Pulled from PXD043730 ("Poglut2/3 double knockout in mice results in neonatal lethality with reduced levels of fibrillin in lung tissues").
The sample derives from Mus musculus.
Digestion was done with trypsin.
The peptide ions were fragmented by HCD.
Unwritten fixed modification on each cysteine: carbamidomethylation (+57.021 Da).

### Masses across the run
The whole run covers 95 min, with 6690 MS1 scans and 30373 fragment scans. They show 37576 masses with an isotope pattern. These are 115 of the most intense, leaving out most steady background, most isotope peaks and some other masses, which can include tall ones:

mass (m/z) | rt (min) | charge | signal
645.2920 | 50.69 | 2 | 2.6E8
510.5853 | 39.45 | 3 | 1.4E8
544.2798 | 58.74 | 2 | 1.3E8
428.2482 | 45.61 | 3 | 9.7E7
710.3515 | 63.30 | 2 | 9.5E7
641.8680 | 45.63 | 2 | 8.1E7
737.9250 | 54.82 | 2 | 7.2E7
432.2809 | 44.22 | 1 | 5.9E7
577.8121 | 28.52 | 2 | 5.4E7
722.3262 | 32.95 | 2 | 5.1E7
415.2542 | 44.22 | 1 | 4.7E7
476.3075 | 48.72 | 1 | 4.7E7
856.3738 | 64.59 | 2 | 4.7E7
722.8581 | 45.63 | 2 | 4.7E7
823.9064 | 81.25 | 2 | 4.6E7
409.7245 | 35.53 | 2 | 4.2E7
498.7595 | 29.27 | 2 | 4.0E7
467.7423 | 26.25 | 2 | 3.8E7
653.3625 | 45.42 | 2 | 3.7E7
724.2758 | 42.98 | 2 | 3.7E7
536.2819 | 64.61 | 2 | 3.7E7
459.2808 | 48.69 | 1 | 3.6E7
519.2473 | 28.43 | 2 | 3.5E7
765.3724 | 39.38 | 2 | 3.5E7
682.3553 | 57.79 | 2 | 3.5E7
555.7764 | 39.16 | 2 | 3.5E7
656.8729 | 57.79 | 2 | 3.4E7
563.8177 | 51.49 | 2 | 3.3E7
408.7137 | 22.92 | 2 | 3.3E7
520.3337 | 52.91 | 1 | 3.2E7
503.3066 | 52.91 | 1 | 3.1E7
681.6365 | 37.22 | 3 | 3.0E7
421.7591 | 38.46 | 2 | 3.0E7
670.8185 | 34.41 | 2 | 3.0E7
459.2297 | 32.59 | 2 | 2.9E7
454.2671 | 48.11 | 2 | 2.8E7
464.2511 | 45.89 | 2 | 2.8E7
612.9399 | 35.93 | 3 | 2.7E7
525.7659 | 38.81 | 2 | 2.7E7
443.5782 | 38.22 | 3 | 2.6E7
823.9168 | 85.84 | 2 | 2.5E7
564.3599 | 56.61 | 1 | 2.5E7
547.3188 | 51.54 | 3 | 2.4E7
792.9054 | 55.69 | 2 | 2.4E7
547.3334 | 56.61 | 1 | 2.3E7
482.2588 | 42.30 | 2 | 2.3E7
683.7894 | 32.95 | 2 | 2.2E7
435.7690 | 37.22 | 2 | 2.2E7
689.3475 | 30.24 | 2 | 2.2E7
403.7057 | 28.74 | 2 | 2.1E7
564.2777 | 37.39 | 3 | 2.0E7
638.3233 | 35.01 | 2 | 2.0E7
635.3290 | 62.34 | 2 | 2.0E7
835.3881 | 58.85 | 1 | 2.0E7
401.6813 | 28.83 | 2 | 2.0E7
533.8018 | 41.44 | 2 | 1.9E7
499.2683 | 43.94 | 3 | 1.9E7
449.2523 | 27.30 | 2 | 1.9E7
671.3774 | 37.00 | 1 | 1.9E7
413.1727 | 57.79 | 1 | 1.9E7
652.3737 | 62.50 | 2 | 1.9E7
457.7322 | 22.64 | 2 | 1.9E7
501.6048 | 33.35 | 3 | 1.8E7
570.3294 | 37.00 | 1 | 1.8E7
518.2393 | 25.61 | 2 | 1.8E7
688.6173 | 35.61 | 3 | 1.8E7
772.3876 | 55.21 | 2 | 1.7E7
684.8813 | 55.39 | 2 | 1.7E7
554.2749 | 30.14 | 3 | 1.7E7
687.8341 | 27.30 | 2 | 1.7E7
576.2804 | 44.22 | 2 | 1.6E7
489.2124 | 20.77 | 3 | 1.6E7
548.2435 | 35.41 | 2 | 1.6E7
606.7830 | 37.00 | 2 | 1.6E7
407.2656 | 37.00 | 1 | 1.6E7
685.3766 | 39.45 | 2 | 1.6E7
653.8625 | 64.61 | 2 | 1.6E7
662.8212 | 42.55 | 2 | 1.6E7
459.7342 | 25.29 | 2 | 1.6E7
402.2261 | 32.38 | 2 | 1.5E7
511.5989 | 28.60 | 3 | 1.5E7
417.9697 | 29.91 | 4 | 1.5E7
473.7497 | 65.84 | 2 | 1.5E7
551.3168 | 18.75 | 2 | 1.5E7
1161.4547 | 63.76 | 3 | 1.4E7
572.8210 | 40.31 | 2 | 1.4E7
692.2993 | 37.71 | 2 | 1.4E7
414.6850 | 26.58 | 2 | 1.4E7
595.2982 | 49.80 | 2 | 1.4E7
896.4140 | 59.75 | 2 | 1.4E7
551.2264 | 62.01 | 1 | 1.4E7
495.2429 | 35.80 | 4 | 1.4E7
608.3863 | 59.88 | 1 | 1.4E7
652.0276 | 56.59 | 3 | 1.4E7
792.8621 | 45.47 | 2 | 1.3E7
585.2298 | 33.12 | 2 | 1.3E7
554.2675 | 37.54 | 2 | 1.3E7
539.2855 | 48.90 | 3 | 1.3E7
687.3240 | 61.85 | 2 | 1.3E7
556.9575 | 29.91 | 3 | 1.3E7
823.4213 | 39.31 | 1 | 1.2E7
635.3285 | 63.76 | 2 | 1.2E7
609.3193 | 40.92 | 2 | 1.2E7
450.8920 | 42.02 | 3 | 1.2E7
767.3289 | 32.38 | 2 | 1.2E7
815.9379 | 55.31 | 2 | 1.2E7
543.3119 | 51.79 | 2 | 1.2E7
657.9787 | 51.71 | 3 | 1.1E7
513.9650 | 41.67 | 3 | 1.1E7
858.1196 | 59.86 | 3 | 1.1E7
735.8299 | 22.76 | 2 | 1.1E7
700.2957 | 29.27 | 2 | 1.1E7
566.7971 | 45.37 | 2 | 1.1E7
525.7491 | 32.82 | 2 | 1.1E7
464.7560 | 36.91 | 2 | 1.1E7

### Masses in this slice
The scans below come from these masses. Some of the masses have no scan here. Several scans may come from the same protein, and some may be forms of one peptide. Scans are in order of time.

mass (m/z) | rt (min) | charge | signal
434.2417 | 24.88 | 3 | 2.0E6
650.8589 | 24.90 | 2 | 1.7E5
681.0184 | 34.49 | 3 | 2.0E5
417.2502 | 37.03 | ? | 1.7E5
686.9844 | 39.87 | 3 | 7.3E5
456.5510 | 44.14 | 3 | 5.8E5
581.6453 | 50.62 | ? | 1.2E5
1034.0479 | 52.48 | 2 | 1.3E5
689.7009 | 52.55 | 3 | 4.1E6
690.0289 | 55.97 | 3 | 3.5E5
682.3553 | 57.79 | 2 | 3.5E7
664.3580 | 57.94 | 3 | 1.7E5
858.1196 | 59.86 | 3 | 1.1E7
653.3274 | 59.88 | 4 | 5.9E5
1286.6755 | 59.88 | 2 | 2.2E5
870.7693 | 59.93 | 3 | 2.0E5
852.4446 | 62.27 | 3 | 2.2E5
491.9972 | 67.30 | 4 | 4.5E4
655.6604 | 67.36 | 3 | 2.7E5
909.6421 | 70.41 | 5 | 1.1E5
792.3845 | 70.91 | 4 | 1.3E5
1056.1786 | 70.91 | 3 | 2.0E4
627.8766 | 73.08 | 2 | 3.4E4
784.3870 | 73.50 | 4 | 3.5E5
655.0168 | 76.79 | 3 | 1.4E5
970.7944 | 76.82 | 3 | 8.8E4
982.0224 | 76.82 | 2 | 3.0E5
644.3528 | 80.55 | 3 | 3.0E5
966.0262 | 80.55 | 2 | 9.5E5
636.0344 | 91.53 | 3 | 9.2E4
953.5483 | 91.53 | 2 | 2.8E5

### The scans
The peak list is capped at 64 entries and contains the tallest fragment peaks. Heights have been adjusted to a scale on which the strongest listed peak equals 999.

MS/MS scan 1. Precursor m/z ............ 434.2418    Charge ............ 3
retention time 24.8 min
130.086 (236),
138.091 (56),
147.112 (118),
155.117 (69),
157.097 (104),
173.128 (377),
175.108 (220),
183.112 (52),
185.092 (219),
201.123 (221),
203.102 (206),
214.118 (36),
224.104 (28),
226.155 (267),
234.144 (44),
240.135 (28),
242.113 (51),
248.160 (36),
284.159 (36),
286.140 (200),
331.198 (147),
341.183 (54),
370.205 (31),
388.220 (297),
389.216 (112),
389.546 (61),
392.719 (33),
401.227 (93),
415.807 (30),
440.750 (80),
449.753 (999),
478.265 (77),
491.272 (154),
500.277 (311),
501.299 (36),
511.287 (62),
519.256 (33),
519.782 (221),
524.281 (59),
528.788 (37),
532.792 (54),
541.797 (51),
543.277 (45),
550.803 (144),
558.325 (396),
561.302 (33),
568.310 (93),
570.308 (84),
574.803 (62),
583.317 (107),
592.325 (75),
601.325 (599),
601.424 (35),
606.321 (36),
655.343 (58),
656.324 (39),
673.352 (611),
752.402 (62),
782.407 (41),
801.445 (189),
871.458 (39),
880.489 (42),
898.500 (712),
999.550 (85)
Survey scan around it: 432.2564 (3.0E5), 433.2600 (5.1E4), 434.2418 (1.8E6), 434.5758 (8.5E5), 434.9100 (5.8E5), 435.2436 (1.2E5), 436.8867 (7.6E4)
Possible identities:
1. VTTTPKN[Deamidated]GLGPSK (prob. 0.99)
From: Fibronectin (Fn1, P11276)
What each peak is: 449.753 is y9++, 898.500 is y9, 673.352 is y7, 601.325 is y12++, 558.325 is y6, 173.128 is a2, 500.277 is b5, 388.220 is y4, 226.155 is internal PK, 130.086 is y1-NH3, 201.123 is b2, 175.108 is internal TT-CO, 185.092 is internal PS, 203.102 is internal TT, 286.140 is internal N[Deamidated]GL, 801.445 is y8, 491.272 is y10-H2O++, 331.198 is y3, 550.803 is y11++, 147.112 is y1, 157.097 is y3-H2O++, 401.227 is y8++, 568.310 is internal PKN[Deamidated]GLG, 999.550 is y10, 440.750 is y9-H2O++, 592.325 is y12-H2O++, 511.287 is internal PKN[Deamidated]GL, 655.343 is y7-H2O, 341.183 is internal PKN[Deamidated], 183.112 is b2-H2O, 541.797 is y11-H2O++, 242.113 is internal GPS, 234.144 is y2, 880.489 is y9-H2O, 782.407 is b8-H2O, 656.324 is y7-NH3, 284.159 is b3-H2O, 501.299 is y5, 370.205 is y4-H2O, 224.104 is internal GPS-H2O

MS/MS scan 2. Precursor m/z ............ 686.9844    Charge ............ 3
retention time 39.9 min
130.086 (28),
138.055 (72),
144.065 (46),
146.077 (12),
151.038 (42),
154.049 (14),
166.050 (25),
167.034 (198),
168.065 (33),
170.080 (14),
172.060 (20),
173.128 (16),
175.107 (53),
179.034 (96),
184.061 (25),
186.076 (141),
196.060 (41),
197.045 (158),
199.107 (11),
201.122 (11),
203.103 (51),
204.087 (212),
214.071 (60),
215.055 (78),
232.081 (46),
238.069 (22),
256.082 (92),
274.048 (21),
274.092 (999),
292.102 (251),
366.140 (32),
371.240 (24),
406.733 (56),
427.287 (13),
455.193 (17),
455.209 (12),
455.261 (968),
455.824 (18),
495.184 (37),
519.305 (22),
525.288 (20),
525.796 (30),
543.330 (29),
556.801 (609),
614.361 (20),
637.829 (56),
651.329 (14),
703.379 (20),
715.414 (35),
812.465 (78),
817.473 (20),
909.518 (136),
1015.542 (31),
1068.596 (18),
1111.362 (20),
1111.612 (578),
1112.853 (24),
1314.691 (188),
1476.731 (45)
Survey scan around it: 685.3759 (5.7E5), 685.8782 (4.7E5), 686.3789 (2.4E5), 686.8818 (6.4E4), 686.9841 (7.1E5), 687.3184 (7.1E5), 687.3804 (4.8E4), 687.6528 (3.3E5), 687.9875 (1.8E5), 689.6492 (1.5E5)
Possible identities:
1. TTPPTAATPVR + O-linked sugar of composition HexNAc1Hex1NeuAc2 (+947.323 Da) (site open) (prob. 0.90)
From: Fibronectin (Fn1, P11276)
What each peak is: 274.092 is NeuAc-H2O oxonium, 455.261 is y9++, 1111.612 is Y0, 292.102 is NeuAc oxonium, 204.087 is HexNAc oxonium, 1314.691 is Y1, 186.076 is HexNAc-H2O oxonium, 909.518 is y9, 812.465 is y8, 138.055 is HexNAc fragment oxonium, 406.733 is y8++, 175.107 is a2, 203.103 is b2, 144.065 is HexNAc fragment oxonium, 715.414 is y7, 168.065 is HexNAc-2H2O oxonium, 366.140 is HexHexNAc oxonium, 543.330 is y5, 371.240 is y3, 614.361 is y6, 199.107 is internal TP

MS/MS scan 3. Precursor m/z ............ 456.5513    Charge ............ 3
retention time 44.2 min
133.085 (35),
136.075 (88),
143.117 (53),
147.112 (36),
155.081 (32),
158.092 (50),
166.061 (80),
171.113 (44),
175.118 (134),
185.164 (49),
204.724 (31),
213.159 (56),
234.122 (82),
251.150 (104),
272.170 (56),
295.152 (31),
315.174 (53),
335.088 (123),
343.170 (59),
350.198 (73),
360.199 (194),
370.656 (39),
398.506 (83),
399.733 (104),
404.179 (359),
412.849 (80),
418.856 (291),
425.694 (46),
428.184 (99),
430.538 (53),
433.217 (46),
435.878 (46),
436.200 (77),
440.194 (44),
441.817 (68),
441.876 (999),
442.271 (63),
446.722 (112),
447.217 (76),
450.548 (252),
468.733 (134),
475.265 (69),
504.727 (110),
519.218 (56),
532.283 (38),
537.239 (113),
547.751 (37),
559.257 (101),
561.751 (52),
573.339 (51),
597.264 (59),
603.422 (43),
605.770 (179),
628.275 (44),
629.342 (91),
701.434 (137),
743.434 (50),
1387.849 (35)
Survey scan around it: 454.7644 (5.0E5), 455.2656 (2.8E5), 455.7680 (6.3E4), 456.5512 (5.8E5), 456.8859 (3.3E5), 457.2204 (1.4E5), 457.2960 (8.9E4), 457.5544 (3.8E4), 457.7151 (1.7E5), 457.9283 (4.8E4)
Possible identities:
1. IHLYTLNDNAR + a calcium ion in place of two protons (+37.947 Da) (site open) (prob. 0.90)
From: Fibronectin (Fn1, P11276)
What each peak is: 418.856 is y10+++, 450.548 is prec-H2O+++, 360.199 is y3, 175.118 is y1, 504.727 is b8++, 251.150 is b2, 559.257 is y9++, 136.075 is immonium Y, 597.264 is b10++, 343.170 is y3-NH3, 561.751 is b9++, 158.092 is y1-NH3, 370.656 is y6++

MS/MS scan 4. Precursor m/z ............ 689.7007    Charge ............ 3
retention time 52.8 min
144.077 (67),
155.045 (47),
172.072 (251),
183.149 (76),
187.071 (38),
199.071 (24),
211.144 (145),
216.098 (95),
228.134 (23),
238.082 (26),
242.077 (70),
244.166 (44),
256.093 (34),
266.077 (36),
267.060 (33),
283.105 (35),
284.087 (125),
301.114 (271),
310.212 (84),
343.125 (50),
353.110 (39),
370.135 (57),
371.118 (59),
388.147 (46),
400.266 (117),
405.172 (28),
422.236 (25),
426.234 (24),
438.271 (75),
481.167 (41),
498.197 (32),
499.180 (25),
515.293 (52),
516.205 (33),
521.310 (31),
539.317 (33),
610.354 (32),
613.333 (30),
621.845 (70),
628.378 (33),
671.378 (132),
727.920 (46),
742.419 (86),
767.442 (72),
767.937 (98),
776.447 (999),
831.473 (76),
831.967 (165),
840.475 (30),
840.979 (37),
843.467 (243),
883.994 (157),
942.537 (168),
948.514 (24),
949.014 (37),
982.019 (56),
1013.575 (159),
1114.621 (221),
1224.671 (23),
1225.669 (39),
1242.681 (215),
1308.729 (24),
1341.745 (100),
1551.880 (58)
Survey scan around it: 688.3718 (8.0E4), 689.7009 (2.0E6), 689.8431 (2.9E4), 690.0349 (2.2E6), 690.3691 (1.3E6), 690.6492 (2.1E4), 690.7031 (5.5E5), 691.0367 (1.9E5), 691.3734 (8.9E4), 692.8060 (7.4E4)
Possible identities:
1. NGESQPLVQTAVTNIDRPK (prob. 0.99)
From: Fibronectin (Fn1, P11276)
What each peak is: 776.447 is y14++, 301.114 is b3, 172.072 is b2, 843.467 is y7, 1114.621 is y10, 1242.681 is y11, 942.537 is y8, 831.967 is y15-NH3++, 1013.575 is y9, 883.994 is y16++, 211.144 is internal PL, 671.378 is y12++, 284.087 is b3-NH3, 400.266 is y3, 1341.745 is y12, 767.937 is y14-NH3++, 216.098 is internal SQ, 742.419 is y6, 310.212 is internal PLV, 183.149 is internal PL-CO, 831.473 is y15-H2O++, 438.271 is internal QPLV, 767.442 is y14-H2O++, 621.845 is y11++, 144.077 is a2, 371.118 is b4-NH3, 1551.880 is y14, 370.135 is b4-H2O, 515.293 is y4, 155.045 is b2-NH3, 727.920 is y13++, 388.147 is b4, 244.166 is y2, 187.071 is internal GE, 840.979 is y15++ isotope, 949.014 is y17++ isotope, 283.105 is b3-H2O, 516.205 is b5, 628.378 is y5, 539.317 is internal PLVQT, 498.197 is b5-H2O, 610.354 is internal PLVQTA, 613.333 is y11-NH3++, 840.475 is y15++, 499.180 is b5-NH3, 422.236 is y7++, 426.234 is internal SQPL, 948.514 is y17++, 228.134 is internal VQ, 1224.671 is y11-H2O

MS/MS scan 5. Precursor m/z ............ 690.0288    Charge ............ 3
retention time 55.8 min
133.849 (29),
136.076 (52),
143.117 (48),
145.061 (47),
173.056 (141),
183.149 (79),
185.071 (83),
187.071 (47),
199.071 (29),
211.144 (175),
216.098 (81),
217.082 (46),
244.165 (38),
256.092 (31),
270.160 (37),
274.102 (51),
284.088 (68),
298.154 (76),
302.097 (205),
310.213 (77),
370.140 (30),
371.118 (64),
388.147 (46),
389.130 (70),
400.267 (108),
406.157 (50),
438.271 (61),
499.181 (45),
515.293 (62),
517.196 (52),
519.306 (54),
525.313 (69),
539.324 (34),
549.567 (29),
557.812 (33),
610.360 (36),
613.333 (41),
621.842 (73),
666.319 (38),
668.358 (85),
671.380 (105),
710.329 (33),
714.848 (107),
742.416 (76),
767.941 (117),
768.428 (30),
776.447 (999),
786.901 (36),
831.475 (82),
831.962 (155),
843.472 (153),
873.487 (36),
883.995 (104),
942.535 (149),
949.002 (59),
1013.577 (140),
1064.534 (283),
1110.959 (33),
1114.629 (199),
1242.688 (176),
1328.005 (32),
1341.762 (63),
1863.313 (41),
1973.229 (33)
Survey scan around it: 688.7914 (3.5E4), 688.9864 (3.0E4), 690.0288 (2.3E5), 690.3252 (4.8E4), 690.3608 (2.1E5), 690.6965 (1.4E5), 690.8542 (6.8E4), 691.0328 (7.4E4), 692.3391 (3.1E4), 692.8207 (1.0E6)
Compared with scan 4, the neutral mass is about 0.98 Da heavier. Shared peaks include that scan's y9, y10, y11, y11++, y12, y12++, y14++ and y16++. Moved by the same mass: scan 4's b2 to 173.056, b3 to 302.097, b4 to 389.130, b5 to 517.196.
Possible identities:
1. N[Deamidated]GESQPLVQTAVTNIDRPK (prob. 0.98)
From: Fibronectin (Fn1, P11276)
What each peak is: 776.447 is y14++, 302.097 is b3, 1114.629 is y10, 1242.688 is y11, 211.144 is internal PL, 831.962 is y15-NH3++, 843.472 is y7, 942.535 is y8, 173.056 is b2, 1013.577 is y9, 767.941 is y14-NH3++, 400.267 is y3, 671.380 is y12++, 883.995 is y16++, 831.475 is y15-H2O++, 216.098 is internal SQ, 183.149 is internal PL-CO, 310.213 is internal PLV, 742.416 is y6, 621.842 is y11++, 389.130 is b4, 284.088 is b3-H2O, 371.118 is b4-H2O, 1341.762 is y12, 515.293 is y4, 438.271 is internal QPLV, 517.196 is b5, 274.102 is a3, 187.071 is internal GE, 145.061 is a2, 217.082 is internal ES, 499.181 is b5-H2O, 613.333 is y11-NH3++, 244.165 is y2, 610.360 is y5-H2O, 557.812 is y10++, 199.071 is internal ES-H2O

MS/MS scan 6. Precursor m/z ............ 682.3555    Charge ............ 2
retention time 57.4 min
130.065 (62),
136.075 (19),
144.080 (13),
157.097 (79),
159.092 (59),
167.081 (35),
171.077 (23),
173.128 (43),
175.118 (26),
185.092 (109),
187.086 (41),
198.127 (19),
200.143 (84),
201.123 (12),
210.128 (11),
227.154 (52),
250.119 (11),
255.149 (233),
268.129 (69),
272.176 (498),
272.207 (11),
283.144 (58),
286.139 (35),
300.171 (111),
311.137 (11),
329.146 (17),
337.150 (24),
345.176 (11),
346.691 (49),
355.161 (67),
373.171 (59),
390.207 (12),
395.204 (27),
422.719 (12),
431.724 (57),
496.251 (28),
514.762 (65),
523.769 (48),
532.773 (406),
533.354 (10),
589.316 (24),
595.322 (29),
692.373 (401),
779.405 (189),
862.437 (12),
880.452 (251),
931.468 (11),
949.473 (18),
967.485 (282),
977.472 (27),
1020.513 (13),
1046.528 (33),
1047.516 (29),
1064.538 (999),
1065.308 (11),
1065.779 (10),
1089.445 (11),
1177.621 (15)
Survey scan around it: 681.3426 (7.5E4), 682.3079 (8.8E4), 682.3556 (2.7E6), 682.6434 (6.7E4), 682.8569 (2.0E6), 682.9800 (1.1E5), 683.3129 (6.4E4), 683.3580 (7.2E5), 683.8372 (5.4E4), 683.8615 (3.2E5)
Possible identities:
1. WLPSTSPVTGYR (prob. 0.99)
From: Fibronectin (Fn1, P11276)
What each peak is: 1064.538 is y10, 272.176 is a2, 532.773 is y10++, 692.373 is y6, 967.485 is y9, 880.452 is y8, 779.405 is y7, 300.171 is b2, 185.092 is internal PS, 157.097 is internal PS-CO, 268.129 is internal PST-H2O, 373.171 is internal PSTS, 159.092 is immonium W, 431.724 is y8-H2O++, 346.691 is y6++, 523.769 is y10-H2O++, 173.128 is internal VT-CO, 167.081 is internal PS-H2O, 286.139 is internal PST, 1046.528 is y10-H2O, 595.322 is y5, 1047.516 is y10-NH3, 496.251 is y4, 395.204 is y3, 175.118 is y1, 589.316 is y11++, 136.075 is immonium Y, 949.473 is y9-H2O, 1177.621 is y11, 201.123 is internal VT, 390.207 is y7++, 862.437 is y8-H2O

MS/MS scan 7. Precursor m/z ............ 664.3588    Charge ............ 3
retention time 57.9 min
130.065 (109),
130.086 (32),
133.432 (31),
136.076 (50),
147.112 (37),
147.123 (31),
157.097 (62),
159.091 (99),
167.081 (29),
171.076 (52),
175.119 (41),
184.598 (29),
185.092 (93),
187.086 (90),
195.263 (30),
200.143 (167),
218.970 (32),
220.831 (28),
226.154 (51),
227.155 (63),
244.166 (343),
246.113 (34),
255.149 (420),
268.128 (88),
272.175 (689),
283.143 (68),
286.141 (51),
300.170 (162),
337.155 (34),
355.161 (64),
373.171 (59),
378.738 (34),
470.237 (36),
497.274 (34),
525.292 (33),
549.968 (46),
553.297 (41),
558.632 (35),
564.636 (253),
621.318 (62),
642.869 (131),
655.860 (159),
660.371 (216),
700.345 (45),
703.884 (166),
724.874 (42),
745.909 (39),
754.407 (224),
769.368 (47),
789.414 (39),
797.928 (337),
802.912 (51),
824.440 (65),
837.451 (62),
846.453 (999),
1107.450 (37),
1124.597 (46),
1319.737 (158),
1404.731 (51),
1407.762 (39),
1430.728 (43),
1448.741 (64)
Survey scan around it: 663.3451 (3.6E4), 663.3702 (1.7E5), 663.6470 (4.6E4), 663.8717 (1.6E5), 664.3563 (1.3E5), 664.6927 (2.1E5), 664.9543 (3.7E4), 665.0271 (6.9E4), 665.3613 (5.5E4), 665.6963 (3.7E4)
Compared with scan 6, this peptide measures about 627.36 Da heavier. The peaks in common include scan 6's b2. Moved by the same mass, divided by the ion's charge: scan 6's y6 to 1319.737 (y12 here), y6++ to 660.371 (y12++ here), y7++ to 703.884 (y13++ here), y10++ to 846.453 (y16++ here).
Possible identities:
1. WLPSTSPVTGYRVTTTPK (prob. 0.90)
From: Fibronectin (Fn1, P11276)
What each peak is: 846.453 is y16++, 272.175 is a2, 244.166 is y2, 797.928 is y15++, 564.636 is y16+++, 754.407 is y14++, 660.371 is y12++, 703.884 is y13++, 300.170 is b2, 1319.737 is y12, 159.091 is immonium W, 185.092 is internal PS, 268.128 is internal PST-H2O, 837.451 is y16-H2O++, 157.097 is internal PS-CO, 373.171 is internal PSTS, 226.154 is y2-H2O, 286.141 is internal PST, 136.076 is immonium Y, 553.297 is y10-H2O++, 789.414 is y15-NH3++, 147.112 is y1, 130.086 is y1-NH3, 167.081 is internal PS-H2O

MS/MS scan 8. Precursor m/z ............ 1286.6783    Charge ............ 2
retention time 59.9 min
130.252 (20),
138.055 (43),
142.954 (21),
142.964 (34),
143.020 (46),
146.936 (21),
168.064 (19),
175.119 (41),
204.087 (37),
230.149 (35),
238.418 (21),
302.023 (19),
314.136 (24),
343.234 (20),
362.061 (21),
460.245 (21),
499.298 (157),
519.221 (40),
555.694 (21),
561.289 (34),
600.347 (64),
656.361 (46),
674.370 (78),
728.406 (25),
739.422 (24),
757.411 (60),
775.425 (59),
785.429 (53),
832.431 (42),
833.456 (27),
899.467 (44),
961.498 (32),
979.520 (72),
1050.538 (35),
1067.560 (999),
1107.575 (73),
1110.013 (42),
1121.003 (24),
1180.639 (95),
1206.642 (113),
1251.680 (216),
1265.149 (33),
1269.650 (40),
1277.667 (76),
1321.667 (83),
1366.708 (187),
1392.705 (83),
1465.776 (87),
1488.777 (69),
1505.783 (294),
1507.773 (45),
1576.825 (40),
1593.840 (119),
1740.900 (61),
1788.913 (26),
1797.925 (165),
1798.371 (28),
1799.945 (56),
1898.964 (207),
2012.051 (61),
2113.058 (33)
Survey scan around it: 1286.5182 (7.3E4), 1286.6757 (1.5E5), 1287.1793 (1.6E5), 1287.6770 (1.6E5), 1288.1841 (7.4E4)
Possible identities:
1. TKTETITGFQVDAIPANGQTPVQR (prob. 0.99)
From: Fibronectin (Fn1, P11276)
What each peak is: 1067.560 is y10, 1505.783 is b14, 1251.680 is y12, 1898.964 is y18, 1366.708 is y13, 1797.925 is y17, 499.298 is y4, 1593.840 is y15, 1206.642 is b11, 1180.639 is y11, 1465.776 is y14, 1321.667 is b12, 1392.705 is b13, 674.370 is b6, 1277.667 is prec-H2O++, 1107.575 is b10, 979.520 is b9, 1488.777 is b14-NH3, 600.347 is y5, 1740.900 is y16, 2012.051 is y19, 757.411 is b7-H2O, 775.425 is b7, 785.429 is y7, 656.361 is b6-H2O, 899.467 is y8, 832.431 is b8, 175.119 is y1, 1576.825 is y15-NH3, 230.149 is b2, 1050.538 is y10-NH3, 561.289 is b5, 961.498 is b9-H2O, 728.406 is y6, 460.245 is b4

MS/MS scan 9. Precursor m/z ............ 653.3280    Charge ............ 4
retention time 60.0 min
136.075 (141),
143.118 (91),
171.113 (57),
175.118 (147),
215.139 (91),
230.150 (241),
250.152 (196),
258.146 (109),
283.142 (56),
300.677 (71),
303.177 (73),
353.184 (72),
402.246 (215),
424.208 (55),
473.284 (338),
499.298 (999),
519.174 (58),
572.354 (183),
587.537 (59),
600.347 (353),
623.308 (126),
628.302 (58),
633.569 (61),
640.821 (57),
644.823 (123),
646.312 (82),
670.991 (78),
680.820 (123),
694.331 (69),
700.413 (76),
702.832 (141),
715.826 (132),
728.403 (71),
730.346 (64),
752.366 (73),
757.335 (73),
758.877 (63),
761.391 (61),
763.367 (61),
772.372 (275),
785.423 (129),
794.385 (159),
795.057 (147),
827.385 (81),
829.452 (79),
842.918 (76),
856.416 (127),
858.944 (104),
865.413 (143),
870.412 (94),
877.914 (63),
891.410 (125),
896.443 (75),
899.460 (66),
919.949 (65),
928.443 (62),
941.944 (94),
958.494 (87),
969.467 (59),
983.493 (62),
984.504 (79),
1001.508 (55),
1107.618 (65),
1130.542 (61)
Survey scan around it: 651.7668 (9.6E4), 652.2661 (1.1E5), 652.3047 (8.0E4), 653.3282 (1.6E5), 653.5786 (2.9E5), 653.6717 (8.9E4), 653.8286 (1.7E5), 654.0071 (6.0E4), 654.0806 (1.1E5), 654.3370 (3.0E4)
Relative to scan 8, this peptide measures about 37.94 Da heavier. Recurring here: scan 8's b2, y1, y4, y5, y6, y7 and y8.
Possible identities:
1. TKTETITGFQVDAIPANGQTPVQR, carrying a calcium ion in place of two protons (+37.947 Da) at an undetermined site (prob. 0.90)
From: Fibronectin (Fn1, P11276)
What each peak is: 499.298 is y4, 600.347 is y5, 772.372 is b14++, 230.150 is b2, 402.246 is y3, 250.152 is y4++, 175.118 is y1, 702.832 is y13++, 715.826 is b13++, 785.423 is y7, 856.416 is b16++, 941.944 is b18++, 215.139 is internal TI, 303.177 is y2, 752.366 is y14++, 728.403 is y6, 300.677 is y5++, 899.460 is y8, 763.367 is b14-H2O++, 283.142 is internal PAN

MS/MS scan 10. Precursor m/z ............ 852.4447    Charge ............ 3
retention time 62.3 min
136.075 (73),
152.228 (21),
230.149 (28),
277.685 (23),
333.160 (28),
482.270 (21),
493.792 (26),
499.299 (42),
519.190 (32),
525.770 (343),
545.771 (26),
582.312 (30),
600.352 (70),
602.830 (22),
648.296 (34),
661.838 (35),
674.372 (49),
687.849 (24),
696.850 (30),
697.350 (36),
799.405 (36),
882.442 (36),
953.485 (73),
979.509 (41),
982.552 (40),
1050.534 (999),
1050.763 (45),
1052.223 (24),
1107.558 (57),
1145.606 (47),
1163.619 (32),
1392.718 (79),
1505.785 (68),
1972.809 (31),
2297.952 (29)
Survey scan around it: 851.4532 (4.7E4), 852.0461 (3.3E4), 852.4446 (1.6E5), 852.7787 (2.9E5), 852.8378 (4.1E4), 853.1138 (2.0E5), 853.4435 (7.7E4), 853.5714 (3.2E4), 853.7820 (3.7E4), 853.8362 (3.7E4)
Possible identities:
1. TKTETITGFQVDAIPAN[Ammonia-loss]GQTPVQR (prob. 0.25)
2. TKTETITGFQVDAIPANGQ[Ammonia-loss]TPVQR (prob. 0.10)
The doubt is over which residue is modified.
From: Fibronectin (Fn1, P11276), if the peptide is right
What each peak is for the first candidate: 1050.534 is y10, 525.770 is y10++, 953.485 is y9, 600.352 is y5, 1505.785 is b14, 1107.558 is b10, 674.372 is b6, 1145.606 is y11-H2O, 499.299 is y4, 979.509 is b9, 882.442 is y8, 697.350 is b13++ isotope, 1163.619 is y11, 696.850 is b13++, 582.312 is y11++, 230.149 is b2, 545.771 is b10-NH3++, 687.849 is b13-H2O++, 482.270 is y4-NH3

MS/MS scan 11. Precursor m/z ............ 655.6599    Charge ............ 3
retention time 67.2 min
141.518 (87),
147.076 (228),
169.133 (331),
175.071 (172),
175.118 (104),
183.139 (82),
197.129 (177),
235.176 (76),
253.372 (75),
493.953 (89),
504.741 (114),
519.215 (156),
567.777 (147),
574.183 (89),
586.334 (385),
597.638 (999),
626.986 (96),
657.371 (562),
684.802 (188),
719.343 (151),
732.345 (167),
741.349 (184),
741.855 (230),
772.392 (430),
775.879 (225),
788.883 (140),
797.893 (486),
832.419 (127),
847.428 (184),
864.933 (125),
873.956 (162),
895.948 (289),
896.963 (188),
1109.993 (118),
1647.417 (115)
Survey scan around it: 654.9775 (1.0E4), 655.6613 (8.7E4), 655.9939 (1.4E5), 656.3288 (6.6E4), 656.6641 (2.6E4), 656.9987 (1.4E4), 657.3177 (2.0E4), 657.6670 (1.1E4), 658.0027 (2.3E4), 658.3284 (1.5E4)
Possible identities:
1. SSPVIIDASTAIDAPSNLR, carrying a calcium ion in place of two protons (+37.947 Da) at an undetermined site (prob. 0.90)
From: Fibronectin (Fn1, P11276)
What each peak is: 597.638 is y17+++, 657.371 is y6, 797.893 is y15++, 772.392 is y7, 586.334 is y5, 169.133 is internal PV-CO, 895.948 is y17++, 741.855 is y14++ isotope, 147.076 is a2, 684.802 is y13++, 741.349 is y14++, 847.428 is y16++, 197.129 is internal PV, 175.071 is b2, 732.345 is y14-H2O++, 788.883 is y15-H2O++, 175.118 is y1

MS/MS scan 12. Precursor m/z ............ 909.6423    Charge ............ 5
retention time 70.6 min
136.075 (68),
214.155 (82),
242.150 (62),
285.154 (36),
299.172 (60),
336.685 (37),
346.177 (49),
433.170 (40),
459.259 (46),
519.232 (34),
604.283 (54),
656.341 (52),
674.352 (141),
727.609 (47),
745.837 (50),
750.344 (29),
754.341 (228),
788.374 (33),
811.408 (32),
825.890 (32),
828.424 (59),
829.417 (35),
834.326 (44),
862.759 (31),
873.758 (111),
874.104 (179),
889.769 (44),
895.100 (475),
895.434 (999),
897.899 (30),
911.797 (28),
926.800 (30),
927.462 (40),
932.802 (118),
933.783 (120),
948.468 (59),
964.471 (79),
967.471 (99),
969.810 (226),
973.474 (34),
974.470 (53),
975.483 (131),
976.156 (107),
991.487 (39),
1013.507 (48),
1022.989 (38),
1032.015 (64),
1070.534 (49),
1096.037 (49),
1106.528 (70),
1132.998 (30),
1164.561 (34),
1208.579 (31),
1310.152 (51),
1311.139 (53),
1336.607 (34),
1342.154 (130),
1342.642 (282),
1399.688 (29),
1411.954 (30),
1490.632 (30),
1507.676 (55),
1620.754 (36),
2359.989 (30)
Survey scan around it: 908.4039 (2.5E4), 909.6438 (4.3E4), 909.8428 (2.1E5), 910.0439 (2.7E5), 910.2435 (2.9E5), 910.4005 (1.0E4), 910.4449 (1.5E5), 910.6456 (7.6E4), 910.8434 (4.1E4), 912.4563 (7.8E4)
Possible identities:
1. TPFITNPGYDTENGIQLPGTTHQQPSVGQQM[Oxidation]IFEEHGFRR (prob. 0.90)
From: Fibronectin (Fn1, P11276)
What each peak is: 895.434 is y23+++ isotope, 895.100 is y23+++, 674.352 is b6, 975.483 is y25+++, 1342.154 is y23++, 932.802 is y24+++, 967.471 is y16++, 1106.528 is b10, 136.075 is immonium Y, 299.172 is internal GIQ, 828.424 is b8, 1507.676 is b14, 974.470 is b9-NH3, 656.341 is b6-H2O, 1310.152 is y23-CH4SO++, 346.177 is b3, 459.259 is b4, 433.170 is internal PGYD, 991.487 is b9, 1022.989 is y17-NH3++, 336.685 is y5++, 1620.754 is b15, 285.154 is internal NGI, 1336.607 is b12, 973.474 is b9-H2O, 788.374 is y12-H2O++, 825.890 is y13++, 811.408 is b8-NH3, 862.759 is y22+++, 1490.632 is b14-NH3

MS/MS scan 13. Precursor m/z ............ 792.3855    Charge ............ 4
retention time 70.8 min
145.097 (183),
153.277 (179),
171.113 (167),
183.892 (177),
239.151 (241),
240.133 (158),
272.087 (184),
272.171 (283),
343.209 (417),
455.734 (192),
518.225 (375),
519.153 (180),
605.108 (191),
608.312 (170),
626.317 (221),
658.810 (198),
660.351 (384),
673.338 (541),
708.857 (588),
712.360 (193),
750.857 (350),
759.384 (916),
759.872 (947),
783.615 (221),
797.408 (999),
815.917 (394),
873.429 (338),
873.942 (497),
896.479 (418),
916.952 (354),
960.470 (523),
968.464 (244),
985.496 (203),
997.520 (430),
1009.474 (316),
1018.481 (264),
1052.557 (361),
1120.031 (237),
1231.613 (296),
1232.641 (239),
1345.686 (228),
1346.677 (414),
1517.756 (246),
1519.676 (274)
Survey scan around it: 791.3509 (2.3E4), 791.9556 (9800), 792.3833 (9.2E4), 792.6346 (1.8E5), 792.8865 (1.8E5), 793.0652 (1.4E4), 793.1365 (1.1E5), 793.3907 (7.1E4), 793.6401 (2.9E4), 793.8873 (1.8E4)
Possible identities:
1. QKTGLDSPTGFDSSDITANSFTVHW[Dioxidation]VAPR (prob. 0.90)
From: Fibronectin (Fn1, P11276)
What each peak is: 797.408 is y6, 759.384 is y13++, 708.857 is y12++, 673.338 is y11++, 960.470 is y17++, 997.520 is y8, 896.479 is y7, 343.209 is y3, 815.917 is y14++, 660.351 is y5, 518.225 is internal PTGFD, 916.952 is y16++, 750.857 is y13-NH3++, 873.429 is y15++, 1009.474 is y18-NH3++, 1231.613 is y10, 272.171 is y2, 1519.676 is b15-NH3, 1517.756 is y13, 968.464 is b19++, 239.151 is b2-H2O, 1120.031 is y20++, 1345.686 is y11, 626.317 is b6-NH3, 985.496 is b10, 658.810 is b13-H2O++, 712.360 is b7-H2O, 455.734 is b9-H2O++, 171.113 is internal GL, 240.133 is b2-NH3

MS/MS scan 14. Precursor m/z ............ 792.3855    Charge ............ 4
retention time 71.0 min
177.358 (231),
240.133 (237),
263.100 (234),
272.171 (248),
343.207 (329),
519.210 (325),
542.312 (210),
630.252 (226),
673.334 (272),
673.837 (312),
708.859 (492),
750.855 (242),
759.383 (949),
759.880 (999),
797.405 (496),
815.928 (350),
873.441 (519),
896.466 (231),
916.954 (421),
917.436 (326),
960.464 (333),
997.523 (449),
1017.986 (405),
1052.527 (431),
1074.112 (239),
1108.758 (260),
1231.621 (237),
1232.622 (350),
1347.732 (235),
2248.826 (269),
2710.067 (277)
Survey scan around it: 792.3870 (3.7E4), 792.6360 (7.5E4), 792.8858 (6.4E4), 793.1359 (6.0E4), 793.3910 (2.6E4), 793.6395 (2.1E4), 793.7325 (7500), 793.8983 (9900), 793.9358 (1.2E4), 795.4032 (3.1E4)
Same precursor as scan 13 and at about the same time. Recurring here: scan 13's y10, y11++, y12++, y13++, y14++, y15++, y16++ and y17++.
Possible identities:
1. QKTGLDSPTGFDSSDITANSFTVHW[Dioxidation]VAPR (prob. 0.85)
From: Fibronectin (Fn1, P11276)
What each peak is: 759.880 is y13++ isotope, 759.383 is y13++, 873.441 is y15++, 797.405 is y6, 708.859 is y12++, 997.523 is y8, 916.954 is y16++, 1017.986 is y18++, 1232.622 is y10 isotope, 815.928 is y14++, 960.464 is y17++, 343.207 is y3, 673.837 is y11++ isotope, 673.334 is y11++, 272.171 is y2, 750.855 is y13-NH3++, 240.133 is b2-NH3, 1231.621 is y10, 896.466 is y7

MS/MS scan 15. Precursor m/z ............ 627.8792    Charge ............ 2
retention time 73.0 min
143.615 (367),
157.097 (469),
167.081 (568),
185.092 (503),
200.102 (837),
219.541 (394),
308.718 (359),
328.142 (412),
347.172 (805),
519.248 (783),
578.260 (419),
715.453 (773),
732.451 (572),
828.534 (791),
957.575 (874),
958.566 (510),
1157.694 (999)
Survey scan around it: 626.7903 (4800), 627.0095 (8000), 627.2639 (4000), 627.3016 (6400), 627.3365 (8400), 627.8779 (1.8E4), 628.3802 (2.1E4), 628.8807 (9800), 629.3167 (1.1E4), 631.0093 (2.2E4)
Possible identities:
1. PSIELTNLLVR (prob. 0.90)
From: Fibronectin (Fn1, P11276)
What each peak is: 1157.694 is y10, 957.575 is y8, 828.534 is y7, 715.453 is y6, 167.081 is b2-H2O, 185.092 is b2, 157.097 is a2

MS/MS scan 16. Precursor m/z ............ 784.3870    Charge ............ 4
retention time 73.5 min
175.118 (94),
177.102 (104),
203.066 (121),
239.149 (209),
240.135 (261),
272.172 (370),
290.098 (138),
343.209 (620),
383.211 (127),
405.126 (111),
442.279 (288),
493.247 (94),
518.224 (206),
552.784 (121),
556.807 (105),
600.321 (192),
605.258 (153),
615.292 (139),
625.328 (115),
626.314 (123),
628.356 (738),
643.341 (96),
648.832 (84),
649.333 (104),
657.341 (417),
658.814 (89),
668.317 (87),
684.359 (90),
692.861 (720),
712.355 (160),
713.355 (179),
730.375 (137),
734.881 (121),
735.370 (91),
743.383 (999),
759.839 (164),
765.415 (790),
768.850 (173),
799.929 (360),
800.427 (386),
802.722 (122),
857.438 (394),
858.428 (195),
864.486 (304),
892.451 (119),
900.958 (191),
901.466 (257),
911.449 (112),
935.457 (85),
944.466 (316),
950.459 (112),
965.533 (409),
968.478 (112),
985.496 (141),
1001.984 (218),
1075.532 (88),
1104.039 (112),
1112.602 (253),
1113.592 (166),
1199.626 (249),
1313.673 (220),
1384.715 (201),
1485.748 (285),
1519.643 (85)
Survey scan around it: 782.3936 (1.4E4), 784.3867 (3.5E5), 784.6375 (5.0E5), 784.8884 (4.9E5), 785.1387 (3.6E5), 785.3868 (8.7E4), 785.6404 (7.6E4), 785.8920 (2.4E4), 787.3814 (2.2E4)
Against scan 13, the neutral mass is about 31.99 Da lighter. The peaks in common include scan 13's b10, y2 and y3. Moved by the same mass: scan 13's y5 to 628.356, y6 to 765.415, y7 to 864.486, y8 to 965.533, y10 to 1199.626.
Possible identities:
1. QKTGLDSPTGFDSSDITANSFTVHWVAPR (prob. 0.99)
From: Fibronectin (Fn1, P11276)
What each peak is: 743.383 is y13++, 765.415 is y6, 628.356 is y5, 692.861 is y12++, 343.209 is y3, 657.341 is y11++, 965.533 is y8, 857.438 is y15++, 800.427 is y14++ isotope, 272.172 is y2, 799.929 is y14++, 944.466 is y17++, 864.486 is y7, 442.279 is y4, 1485.748 is y13, 240.135 is b2-NH3, 901.466 is y16++ isotope, 1112.602 is y9, 1199.626 is y10, 1313.673 is y11, 1001.984 is y18++, 239.149 is b2-H2O, 518.224 is internal PTGFD, 1384.715 is y12, 600.321 is y10++, 900.958 is y16++, 713.355 is b7-NH3, 768.850 is b15++, 759.839 is b15-H2O++, 712.355 is b7-H2O, 605.258 is internal PTGFDS, 985.496 is b10, 615.292 is b12-H2O++, 290.098 is internal DSS, 730.375 is b7, 383.211 is y6++, 626.314 is b6-NH3, 203.066 is internal DS, 892.451 is y16-NH3++, 625.328 is b6-H2O, 911.449 is b9-NH3, 1104.039 is y20++, 968.478 is b10-NH3, 405.126 is internal DSSD, 556.807 is y9++, 649.333 is y11-NH3++ isotope, 643.341 is b6, 493.247 is b10++, 175.118 is y1, 658.814 is b13-H2O++, 1075.532 is y19++, 668.317 is y18+++, 935.457 is y17-H2O++, 1519.643 is b15-NH3, 648.832 is y11-NH3++

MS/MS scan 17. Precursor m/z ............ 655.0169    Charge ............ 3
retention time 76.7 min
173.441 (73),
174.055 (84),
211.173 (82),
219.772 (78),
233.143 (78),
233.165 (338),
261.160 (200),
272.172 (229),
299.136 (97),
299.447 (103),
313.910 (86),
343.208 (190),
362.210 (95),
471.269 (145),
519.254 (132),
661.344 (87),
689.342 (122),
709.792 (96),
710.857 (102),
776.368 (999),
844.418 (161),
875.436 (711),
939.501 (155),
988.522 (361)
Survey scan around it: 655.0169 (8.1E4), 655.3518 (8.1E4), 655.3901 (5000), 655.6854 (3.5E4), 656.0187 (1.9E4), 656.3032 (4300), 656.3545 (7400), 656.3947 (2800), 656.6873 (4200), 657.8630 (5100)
Possible identities:
1. FLTTTPNSLLVSW[Dioxidation]QAPR (prob. 0.90)
From: Fibronectin (Fn1, P11276)
What each peak is: 776.368 is y6, 875.436 is y7, 988.522 is y8, 233.165 is a2, 272.172 is y2, 261.160 is b2, 343.208 is y3, 844.418 is b8-H2O, 471.269 is y4, 689.342 is y5, 299.136 is internal PNS, 362.210 is b3

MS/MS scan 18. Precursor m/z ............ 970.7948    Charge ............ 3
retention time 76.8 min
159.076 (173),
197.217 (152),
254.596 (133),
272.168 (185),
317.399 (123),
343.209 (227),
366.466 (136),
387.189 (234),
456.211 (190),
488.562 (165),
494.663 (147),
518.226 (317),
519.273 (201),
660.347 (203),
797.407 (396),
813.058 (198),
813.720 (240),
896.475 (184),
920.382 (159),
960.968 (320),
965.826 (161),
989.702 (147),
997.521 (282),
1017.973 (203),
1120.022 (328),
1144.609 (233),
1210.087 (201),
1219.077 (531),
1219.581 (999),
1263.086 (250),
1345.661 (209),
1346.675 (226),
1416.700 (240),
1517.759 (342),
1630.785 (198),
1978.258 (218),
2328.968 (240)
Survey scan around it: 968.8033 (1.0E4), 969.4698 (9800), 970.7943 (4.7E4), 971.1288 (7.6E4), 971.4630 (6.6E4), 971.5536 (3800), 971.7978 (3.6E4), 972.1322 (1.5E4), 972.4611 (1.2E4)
Compared with scan 13, the neutral mass is about 256.15 Da lighter. The peaks in common include scan 13's y3, y5, y6, y7, y8, y11, y13 and y20++.
Possible identities:
1. TGLDSPTGFDSSDITANSFTVHW[Dioxidation]VAPR (prob. 0.85)
From: Fibronectin (Fn1, P11276)
What each peak is: 1219.581 is y22++ isotope, 1219.077 is y22++, 797.407 is y6, 1517.759 is y13, 1120.022 is y20++, 518.226 is internal PTGFD, 997.521 is y8, 1416.700 is y12, 387.189 is b4, 343.209 is y3, 1346.675 is y11 isotope, 1345.661 is y11, 660.347 is y5, 1017.973 is y18++, 456.211 is b5-H2O, 272.168 is y2, 896.475 is y7, 159.076 is b2

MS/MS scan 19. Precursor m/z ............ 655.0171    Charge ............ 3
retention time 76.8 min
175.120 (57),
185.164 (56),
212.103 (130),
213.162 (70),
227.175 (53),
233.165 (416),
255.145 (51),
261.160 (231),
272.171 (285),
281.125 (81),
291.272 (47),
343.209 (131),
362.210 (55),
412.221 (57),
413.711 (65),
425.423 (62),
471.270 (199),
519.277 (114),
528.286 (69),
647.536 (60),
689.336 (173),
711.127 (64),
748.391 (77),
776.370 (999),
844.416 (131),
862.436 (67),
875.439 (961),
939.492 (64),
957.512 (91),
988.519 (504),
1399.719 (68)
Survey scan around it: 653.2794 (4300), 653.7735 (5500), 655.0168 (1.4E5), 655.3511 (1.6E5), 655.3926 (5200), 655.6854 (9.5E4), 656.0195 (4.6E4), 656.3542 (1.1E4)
Same precursor as scan 17 and at about the same time. Shared peaks include that scan's b3, y2, y3, y4, y5, y6, y7 and y8.
Possible identities:
1. FLTTTPNSLLVSW[Dioxidation]QAPR (prob. 0.90)
From: Fibronectin (Fn1, P11276)
What each peak is: 776.370 is y6, 875.439 is y7, 988.519 is y8, 233.165 is a2, 272.171 is y2, 261.160 is b2, 471.270 is y4, 689.336 is y5, 343.209 is y3, 844.416 is b8-H2O, 212.103 is internal PN, 957.512 is b9-H2O, 213.162 is internal LV, 1399.719 is y12, 862.436 is b8, 175.120 is y1, 412.221 is internal PNSL, 185.164 is internal LV-CO, 362.210 is b3, 227.175 is internal LL, 255.145 is y2-NH3

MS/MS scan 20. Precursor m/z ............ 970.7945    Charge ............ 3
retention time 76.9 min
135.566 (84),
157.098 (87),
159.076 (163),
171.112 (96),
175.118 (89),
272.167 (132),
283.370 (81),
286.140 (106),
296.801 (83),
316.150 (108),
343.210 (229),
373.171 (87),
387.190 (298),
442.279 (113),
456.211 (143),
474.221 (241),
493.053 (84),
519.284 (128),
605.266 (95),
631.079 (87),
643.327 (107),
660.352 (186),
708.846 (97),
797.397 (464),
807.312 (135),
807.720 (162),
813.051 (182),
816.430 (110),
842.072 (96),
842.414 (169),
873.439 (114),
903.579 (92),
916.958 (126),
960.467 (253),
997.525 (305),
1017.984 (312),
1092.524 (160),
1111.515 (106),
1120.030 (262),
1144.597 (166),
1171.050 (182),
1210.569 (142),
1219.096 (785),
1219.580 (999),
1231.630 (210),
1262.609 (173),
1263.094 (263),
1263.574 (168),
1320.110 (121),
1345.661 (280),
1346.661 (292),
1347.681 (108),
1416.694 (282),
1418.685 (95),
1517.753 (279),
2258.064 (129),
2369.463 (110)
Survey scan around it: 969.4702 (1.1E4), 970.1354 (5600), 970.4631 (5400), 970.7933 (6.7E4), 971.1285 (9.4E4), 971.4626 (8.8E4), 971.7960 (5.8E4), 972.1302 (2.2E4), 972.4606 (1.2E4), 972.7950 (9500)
The same precursor as scan 18 and at about the same time. Recurring here: that scan's y6, y8, y11, y12, y13, y18++, y20++ and y22++.
Possible identities:
1. TGLDSPTGFDSSDITANSFTVHW[Dioxidation]VAPR (prob. 0.90)
From: Fibronectin (Fn1, P11276)
What each peak is: 1219.096 is y22++, 797.397 is y6, 1017.984 is y18++, 997.525 is y8, 387.190 is b4, 1346.661 is y11 isotope, 1416.694 is y12, 1345.661 is y11, 1517.753 is y13, 1120.030 is y20++, 960.467 is y17++, 474.221 is b5, 343.210 is y3, 1231.630 is y10, 660.352 is y5, 1262.609 is y23++, 1144.597 is y9, 159.076 is b2, 456.211 is b5-H2O, 1210.569 is y22-NH3++, 272.167 is y2, 916.958 is y16++, 1320.110 is b25++, 873.439 is y15++, 442.279 is y4, 316.150 is internal LDS, 643.327 is y5-NH3, 1111.515 is y20-NH3++, 286.140 is internal GLD, 708.846 is y12++, 171.112 is internal GL, 175.118 is y1, 373.171 is internal GLDS

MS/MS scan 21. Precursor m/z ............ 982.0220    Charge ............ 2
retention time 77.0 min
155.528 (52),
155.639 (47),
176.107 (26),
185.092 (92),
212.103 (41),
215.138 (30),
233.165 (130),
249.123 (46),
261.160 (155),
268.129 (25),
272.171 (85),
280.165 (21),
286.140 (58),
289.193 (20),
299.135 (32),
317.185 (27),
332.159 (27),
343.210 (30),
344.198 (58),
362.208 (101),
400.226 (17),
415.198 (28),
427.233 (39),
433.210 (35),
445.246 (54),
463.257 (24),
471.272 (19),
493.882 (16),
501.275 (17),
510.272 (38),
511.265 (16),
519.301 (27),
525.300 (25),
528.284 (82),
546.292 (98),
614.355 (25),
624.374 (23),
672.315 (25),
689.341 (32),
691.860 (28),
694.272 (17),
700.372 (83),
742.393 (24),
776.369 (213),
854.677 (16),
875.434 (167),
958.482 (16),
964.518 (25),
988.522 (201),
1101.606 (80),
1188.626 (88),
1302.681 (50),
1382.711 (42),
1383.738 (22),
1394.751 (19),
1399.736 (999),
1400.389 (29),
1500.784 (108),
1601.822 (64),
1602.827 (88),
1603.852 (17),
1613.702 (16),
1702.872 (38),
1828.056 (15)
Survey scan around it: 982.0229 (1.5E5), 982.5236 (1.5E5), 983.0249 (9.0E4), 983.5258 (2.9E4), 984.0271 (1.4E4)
Same neutral mass as scan 19, at another charge and at about the same time. The peaks in common include that scan's y2, y3, y4, y5, y6, y7, y8 and y12.
Possible identities:
1. FLTTTPNSLLVSW[Dioxidation]QAPR (prob. 0.90)
From: Fibronectin (Fn1, P11276)
What each peak is: 1399.736 is y12, 776.369 is y6, 988.522 is y8, 875.434 is y7, 261.160 is b2, 233.165 is a2, 1500.784 is y13, 362.208 is b3, 546.292 is b5-H2O, 1188.626 is y10, 1602.827 is b14-H2O, 272.171 is y2, 700.372 is y12++, 1101.606 is y9, 1601.822 is y14, 344.198 is b3-H2O, 445.246 is b4-H2O, 1302.681 is y11, 1382.711 is y12-NH3, 212.103 is internal PN, 1702.872 is y15, 299.135 is internal PNS, 689.341 is y5, 343.210 is y3, 215.138 is internal LT, 691.860 is y12-NH3++, 525.300 is internal PNSLL, 672.315 is y5-NH3, 463.257 is b4, 624.374 is internal PNSLLV, 471.272 is y4, 958.482 is b9-NH3

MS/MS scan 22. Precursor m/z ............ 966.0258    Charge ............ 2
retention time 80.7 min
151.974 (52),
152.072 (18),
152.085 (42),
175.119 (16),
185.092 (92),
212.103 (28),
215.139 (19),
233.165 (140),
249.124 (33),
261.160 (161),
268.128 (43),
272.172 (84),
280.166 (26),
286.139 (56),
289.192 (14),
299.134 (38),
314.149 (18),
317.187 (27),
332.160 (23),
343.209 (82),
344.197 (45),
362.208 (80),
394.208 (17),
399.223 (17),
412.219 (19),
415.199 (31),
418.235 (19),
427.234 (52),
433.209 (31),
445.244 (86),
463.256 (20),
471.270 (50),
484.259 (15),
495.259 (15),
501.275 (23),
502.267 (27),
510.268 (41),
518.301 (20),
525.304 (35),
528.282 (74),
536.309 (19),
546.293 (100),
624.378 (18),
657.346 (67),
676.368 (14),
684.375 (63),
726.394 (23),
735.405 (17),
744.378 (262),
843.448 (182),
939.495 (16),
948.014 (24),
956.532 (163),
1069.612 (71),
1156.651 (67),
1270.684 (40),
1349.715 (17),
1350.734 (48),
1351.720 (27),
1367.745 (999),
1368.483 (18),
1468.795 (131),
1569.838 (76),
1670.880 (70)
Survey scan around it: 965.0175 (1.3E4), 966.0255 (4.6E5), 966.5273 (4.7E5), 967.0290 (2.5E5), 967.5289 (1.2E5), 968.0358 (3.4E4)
Relative to scan 17, the neutral mass is about 31.99 Da lighter. The peaks in common include that scan's b2, b3, y2, y3 and y4. Shifted by that mass: that scan's y5 to 657.346, y6 to 744.378, y7 to 843.448, y8 to 956.532.
Possible identities:
1. FLTTTPNSLLVSWQAPR (prob. 0.99)
From: Fibronectin (Fn1, P11276)
What each peak is: 1367.745 is y12, 744.378 is y6, 843.448 is y7, 956.532 is y8, 261.160 is b2, 233.165 is a2, 1468.795 is y13, 546.293 is b5-H2O, 445.244 is b4-H2O, 272.172 is y2, 343.209 is y3, 362.208 is b3, 1569.838 is y14, 1069.612 is y9, 1670.880 is y15, 657.346 is y5, 1156.651 is y10, 684.375 is y12++, 471.270 is y4, 344.197 is b3-H2O, 1270.684 is y11, 299.134 is internal PNS, 525.304 is internal PNSLL, 212.103 is internal PN, 726.394 is y13-NH3++, 463.256 is b4, 412.219 is internal PNSL, 215.139 is internal LT, 175.119 is y1

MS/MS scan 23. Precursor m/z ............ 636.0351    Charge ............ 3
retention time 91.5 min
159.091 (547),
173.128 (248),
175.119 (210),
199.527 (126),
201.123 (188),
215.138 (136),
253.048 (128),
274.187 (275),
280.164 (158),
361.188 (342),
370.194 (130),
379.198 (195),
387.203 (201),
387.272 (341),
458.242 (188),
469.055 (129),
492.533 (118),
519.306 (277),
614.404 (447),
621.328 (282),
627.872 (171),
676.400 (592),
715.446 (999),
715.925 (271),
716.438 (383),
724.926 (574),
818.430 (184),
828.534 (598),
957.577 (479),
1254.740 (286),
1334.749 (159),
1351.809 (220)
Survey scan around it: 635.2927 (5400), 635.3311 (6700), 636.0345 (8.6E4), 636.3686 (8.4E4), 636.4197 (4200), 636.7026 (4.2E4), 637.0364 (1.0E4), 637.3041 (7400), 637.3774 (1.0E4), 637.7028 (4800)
Against scan 15, this peptide measures about 651.34 Da heavier. Shared peaks include scan 15's y6, y7 and y8.
Possible identities:
1. VTWAPPPSIELTNLLVR (prob. 0.99)
From: Fibronectin (Fn1, P11276)
What each peak is: 715.446 is y6, 828.534 is y7, 676.400 is y12++, 724.926 is y13++, 159.091 is immonium W, 957.577 is y8, 614.404 is y5, 387.272 is y3, 1254.740 is y11, 621.328 is internal PPPSIE, 274.187 is y2, 715.925 is y13-H2O++, 173.128 is a2, 1351.809 is y12, 175.119 is y1, 387.203 is b3, 379.198 is internal PPPS, 458.242 is b4, 201.123 is b2, 818.430 is b8-H2O, 627.872 is y11++, 1334.749 is y12-NH3, 215.138 is internal LT

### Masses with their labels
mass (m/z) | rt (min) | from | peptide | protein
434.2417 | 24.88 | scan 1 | VTTTPKN[Deamidated]GLGPSK | Fn1
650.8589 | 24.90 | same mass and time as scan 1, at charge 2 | VTTTPKN[Deamidated]GLGPSK | Fn1
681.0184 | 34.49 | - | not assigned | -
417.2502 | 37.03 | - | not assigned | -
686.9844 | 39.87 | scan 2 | TTPPTAATPVR with O-linked sugar of composition HexNAc1Hex1NeuAc2 (+947.323 Da); the site is not settled | Fn1
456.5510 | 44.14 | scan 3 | IHLYTLNDNAR with a calcium ion in place of two protons (+37.947 Da); the site is not settled | Fn1
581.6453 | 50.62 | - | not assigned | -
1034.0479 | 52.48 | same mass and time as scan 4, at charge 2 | NGESQPLVQTAVTNIDRPK | Fn1
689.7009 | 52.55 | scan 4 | NGESQPLVQTAVTNIDRPK | Fn1
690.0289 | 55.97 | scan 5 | N[Deamidated]GESQPLVQTAVTNIDRPK | Fn1
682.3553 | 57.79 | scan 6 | WLPSTSPVTGYR | Fn1
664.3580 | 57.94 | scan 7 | WLPSTSPVTGYRVTTTPK | Fn1
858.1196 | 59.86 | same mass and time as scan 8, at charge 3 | TKTETITGFQVDAIPANGQTPVQR | Fn1
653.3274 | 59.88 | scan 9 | TKTETITGFQVDAIPANGQTPVQR plus a calcium ion in place of two protons (+37.947 Da), site not determined | Fn1
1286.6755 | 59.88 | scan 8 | TKTETITGFQVDAIPANGQTPVQR | Fn1
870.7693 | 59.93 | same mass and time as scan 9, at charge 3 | TKTETITGFQVDAIPANGQTPVQR and a calcium ion in place of two protons (+37.947 Da), position not fixed by the fragments | Fn1
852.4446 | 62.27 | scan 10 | TKTETITGFQVDAIPAN[Ammonia-loss]GQTPVQR (only a guess) | Fn1, if the peptide is right
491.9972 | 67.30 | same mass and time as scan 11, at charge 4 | SSPVIIDASTAIDAPSNLR plus a calcium ion in place of two protons (+37.947 Da), site not determined | Fn1
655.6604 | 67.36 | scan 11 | SSPVIIDASTAIDAPSNLR, carrying a calcium ion in place of two protons (+37.947 Da) at an undetermined site | Fn1
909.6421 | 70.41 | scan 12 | TPFITNPGYDTENGIQLPGTTHQQPSVGQQM[Oxidation]IFEEHGFRR | Fn1
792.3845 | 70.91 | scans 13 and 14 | QKTGLDSPTGFDSSDITANSFTVHW[Dioxidation]VAPR | Fn1
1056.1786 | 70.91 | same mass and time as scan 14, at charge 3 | QKTGLDSPTGFDSSDITANSFTVHW[Dioxidation]VAPR | Fn1
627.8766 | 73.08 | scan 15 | PSIELTNLLVR | Fn1
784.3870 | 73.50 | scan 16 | QKTGLDSPTGFDSSDITANSFTVHWVAPR | Fn1
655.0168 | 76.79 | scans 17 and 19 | FLTTTPNSLLVSW[Dioxidation]QAPR | Fn1
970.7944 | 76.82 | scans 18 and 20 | TGLDSPTGFDSSDITANSFTVHW[Dioxidation]VAPR | Fn1
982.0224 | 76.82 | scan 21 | FLTTTPNSLLVSW[Dioxidation]QAPR | Fn1
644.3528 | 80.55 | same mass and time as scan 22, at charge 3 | FLTTTPNSLLVSWQAPR | Fn1
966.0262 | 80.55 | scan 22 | FLTTTPNSLLVSWQAPR | Fn1
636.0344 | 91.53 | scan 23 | VTWAPPPSIELTNLLVR | Fn1
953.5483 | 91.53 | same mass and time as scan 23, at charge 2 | VTWAPPPSIELTNLLVR | Fn1

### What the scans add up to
- Scans 1, 2, 3, 4, 5, 6, 7, 8, 9, 11, 12, 13, 14, 15, 16, 17, 18, 19, 20, 21, 22 and 23: 14 peptides of Fibronectin (Fn1, P11276). These scans cover residues 1375-1391, 1444-1472, 1652-1676, 1708-1726, 1926-1949, 1971-2017 and 2110-2160 of its 2477 residues. Scan 10 may belong here too.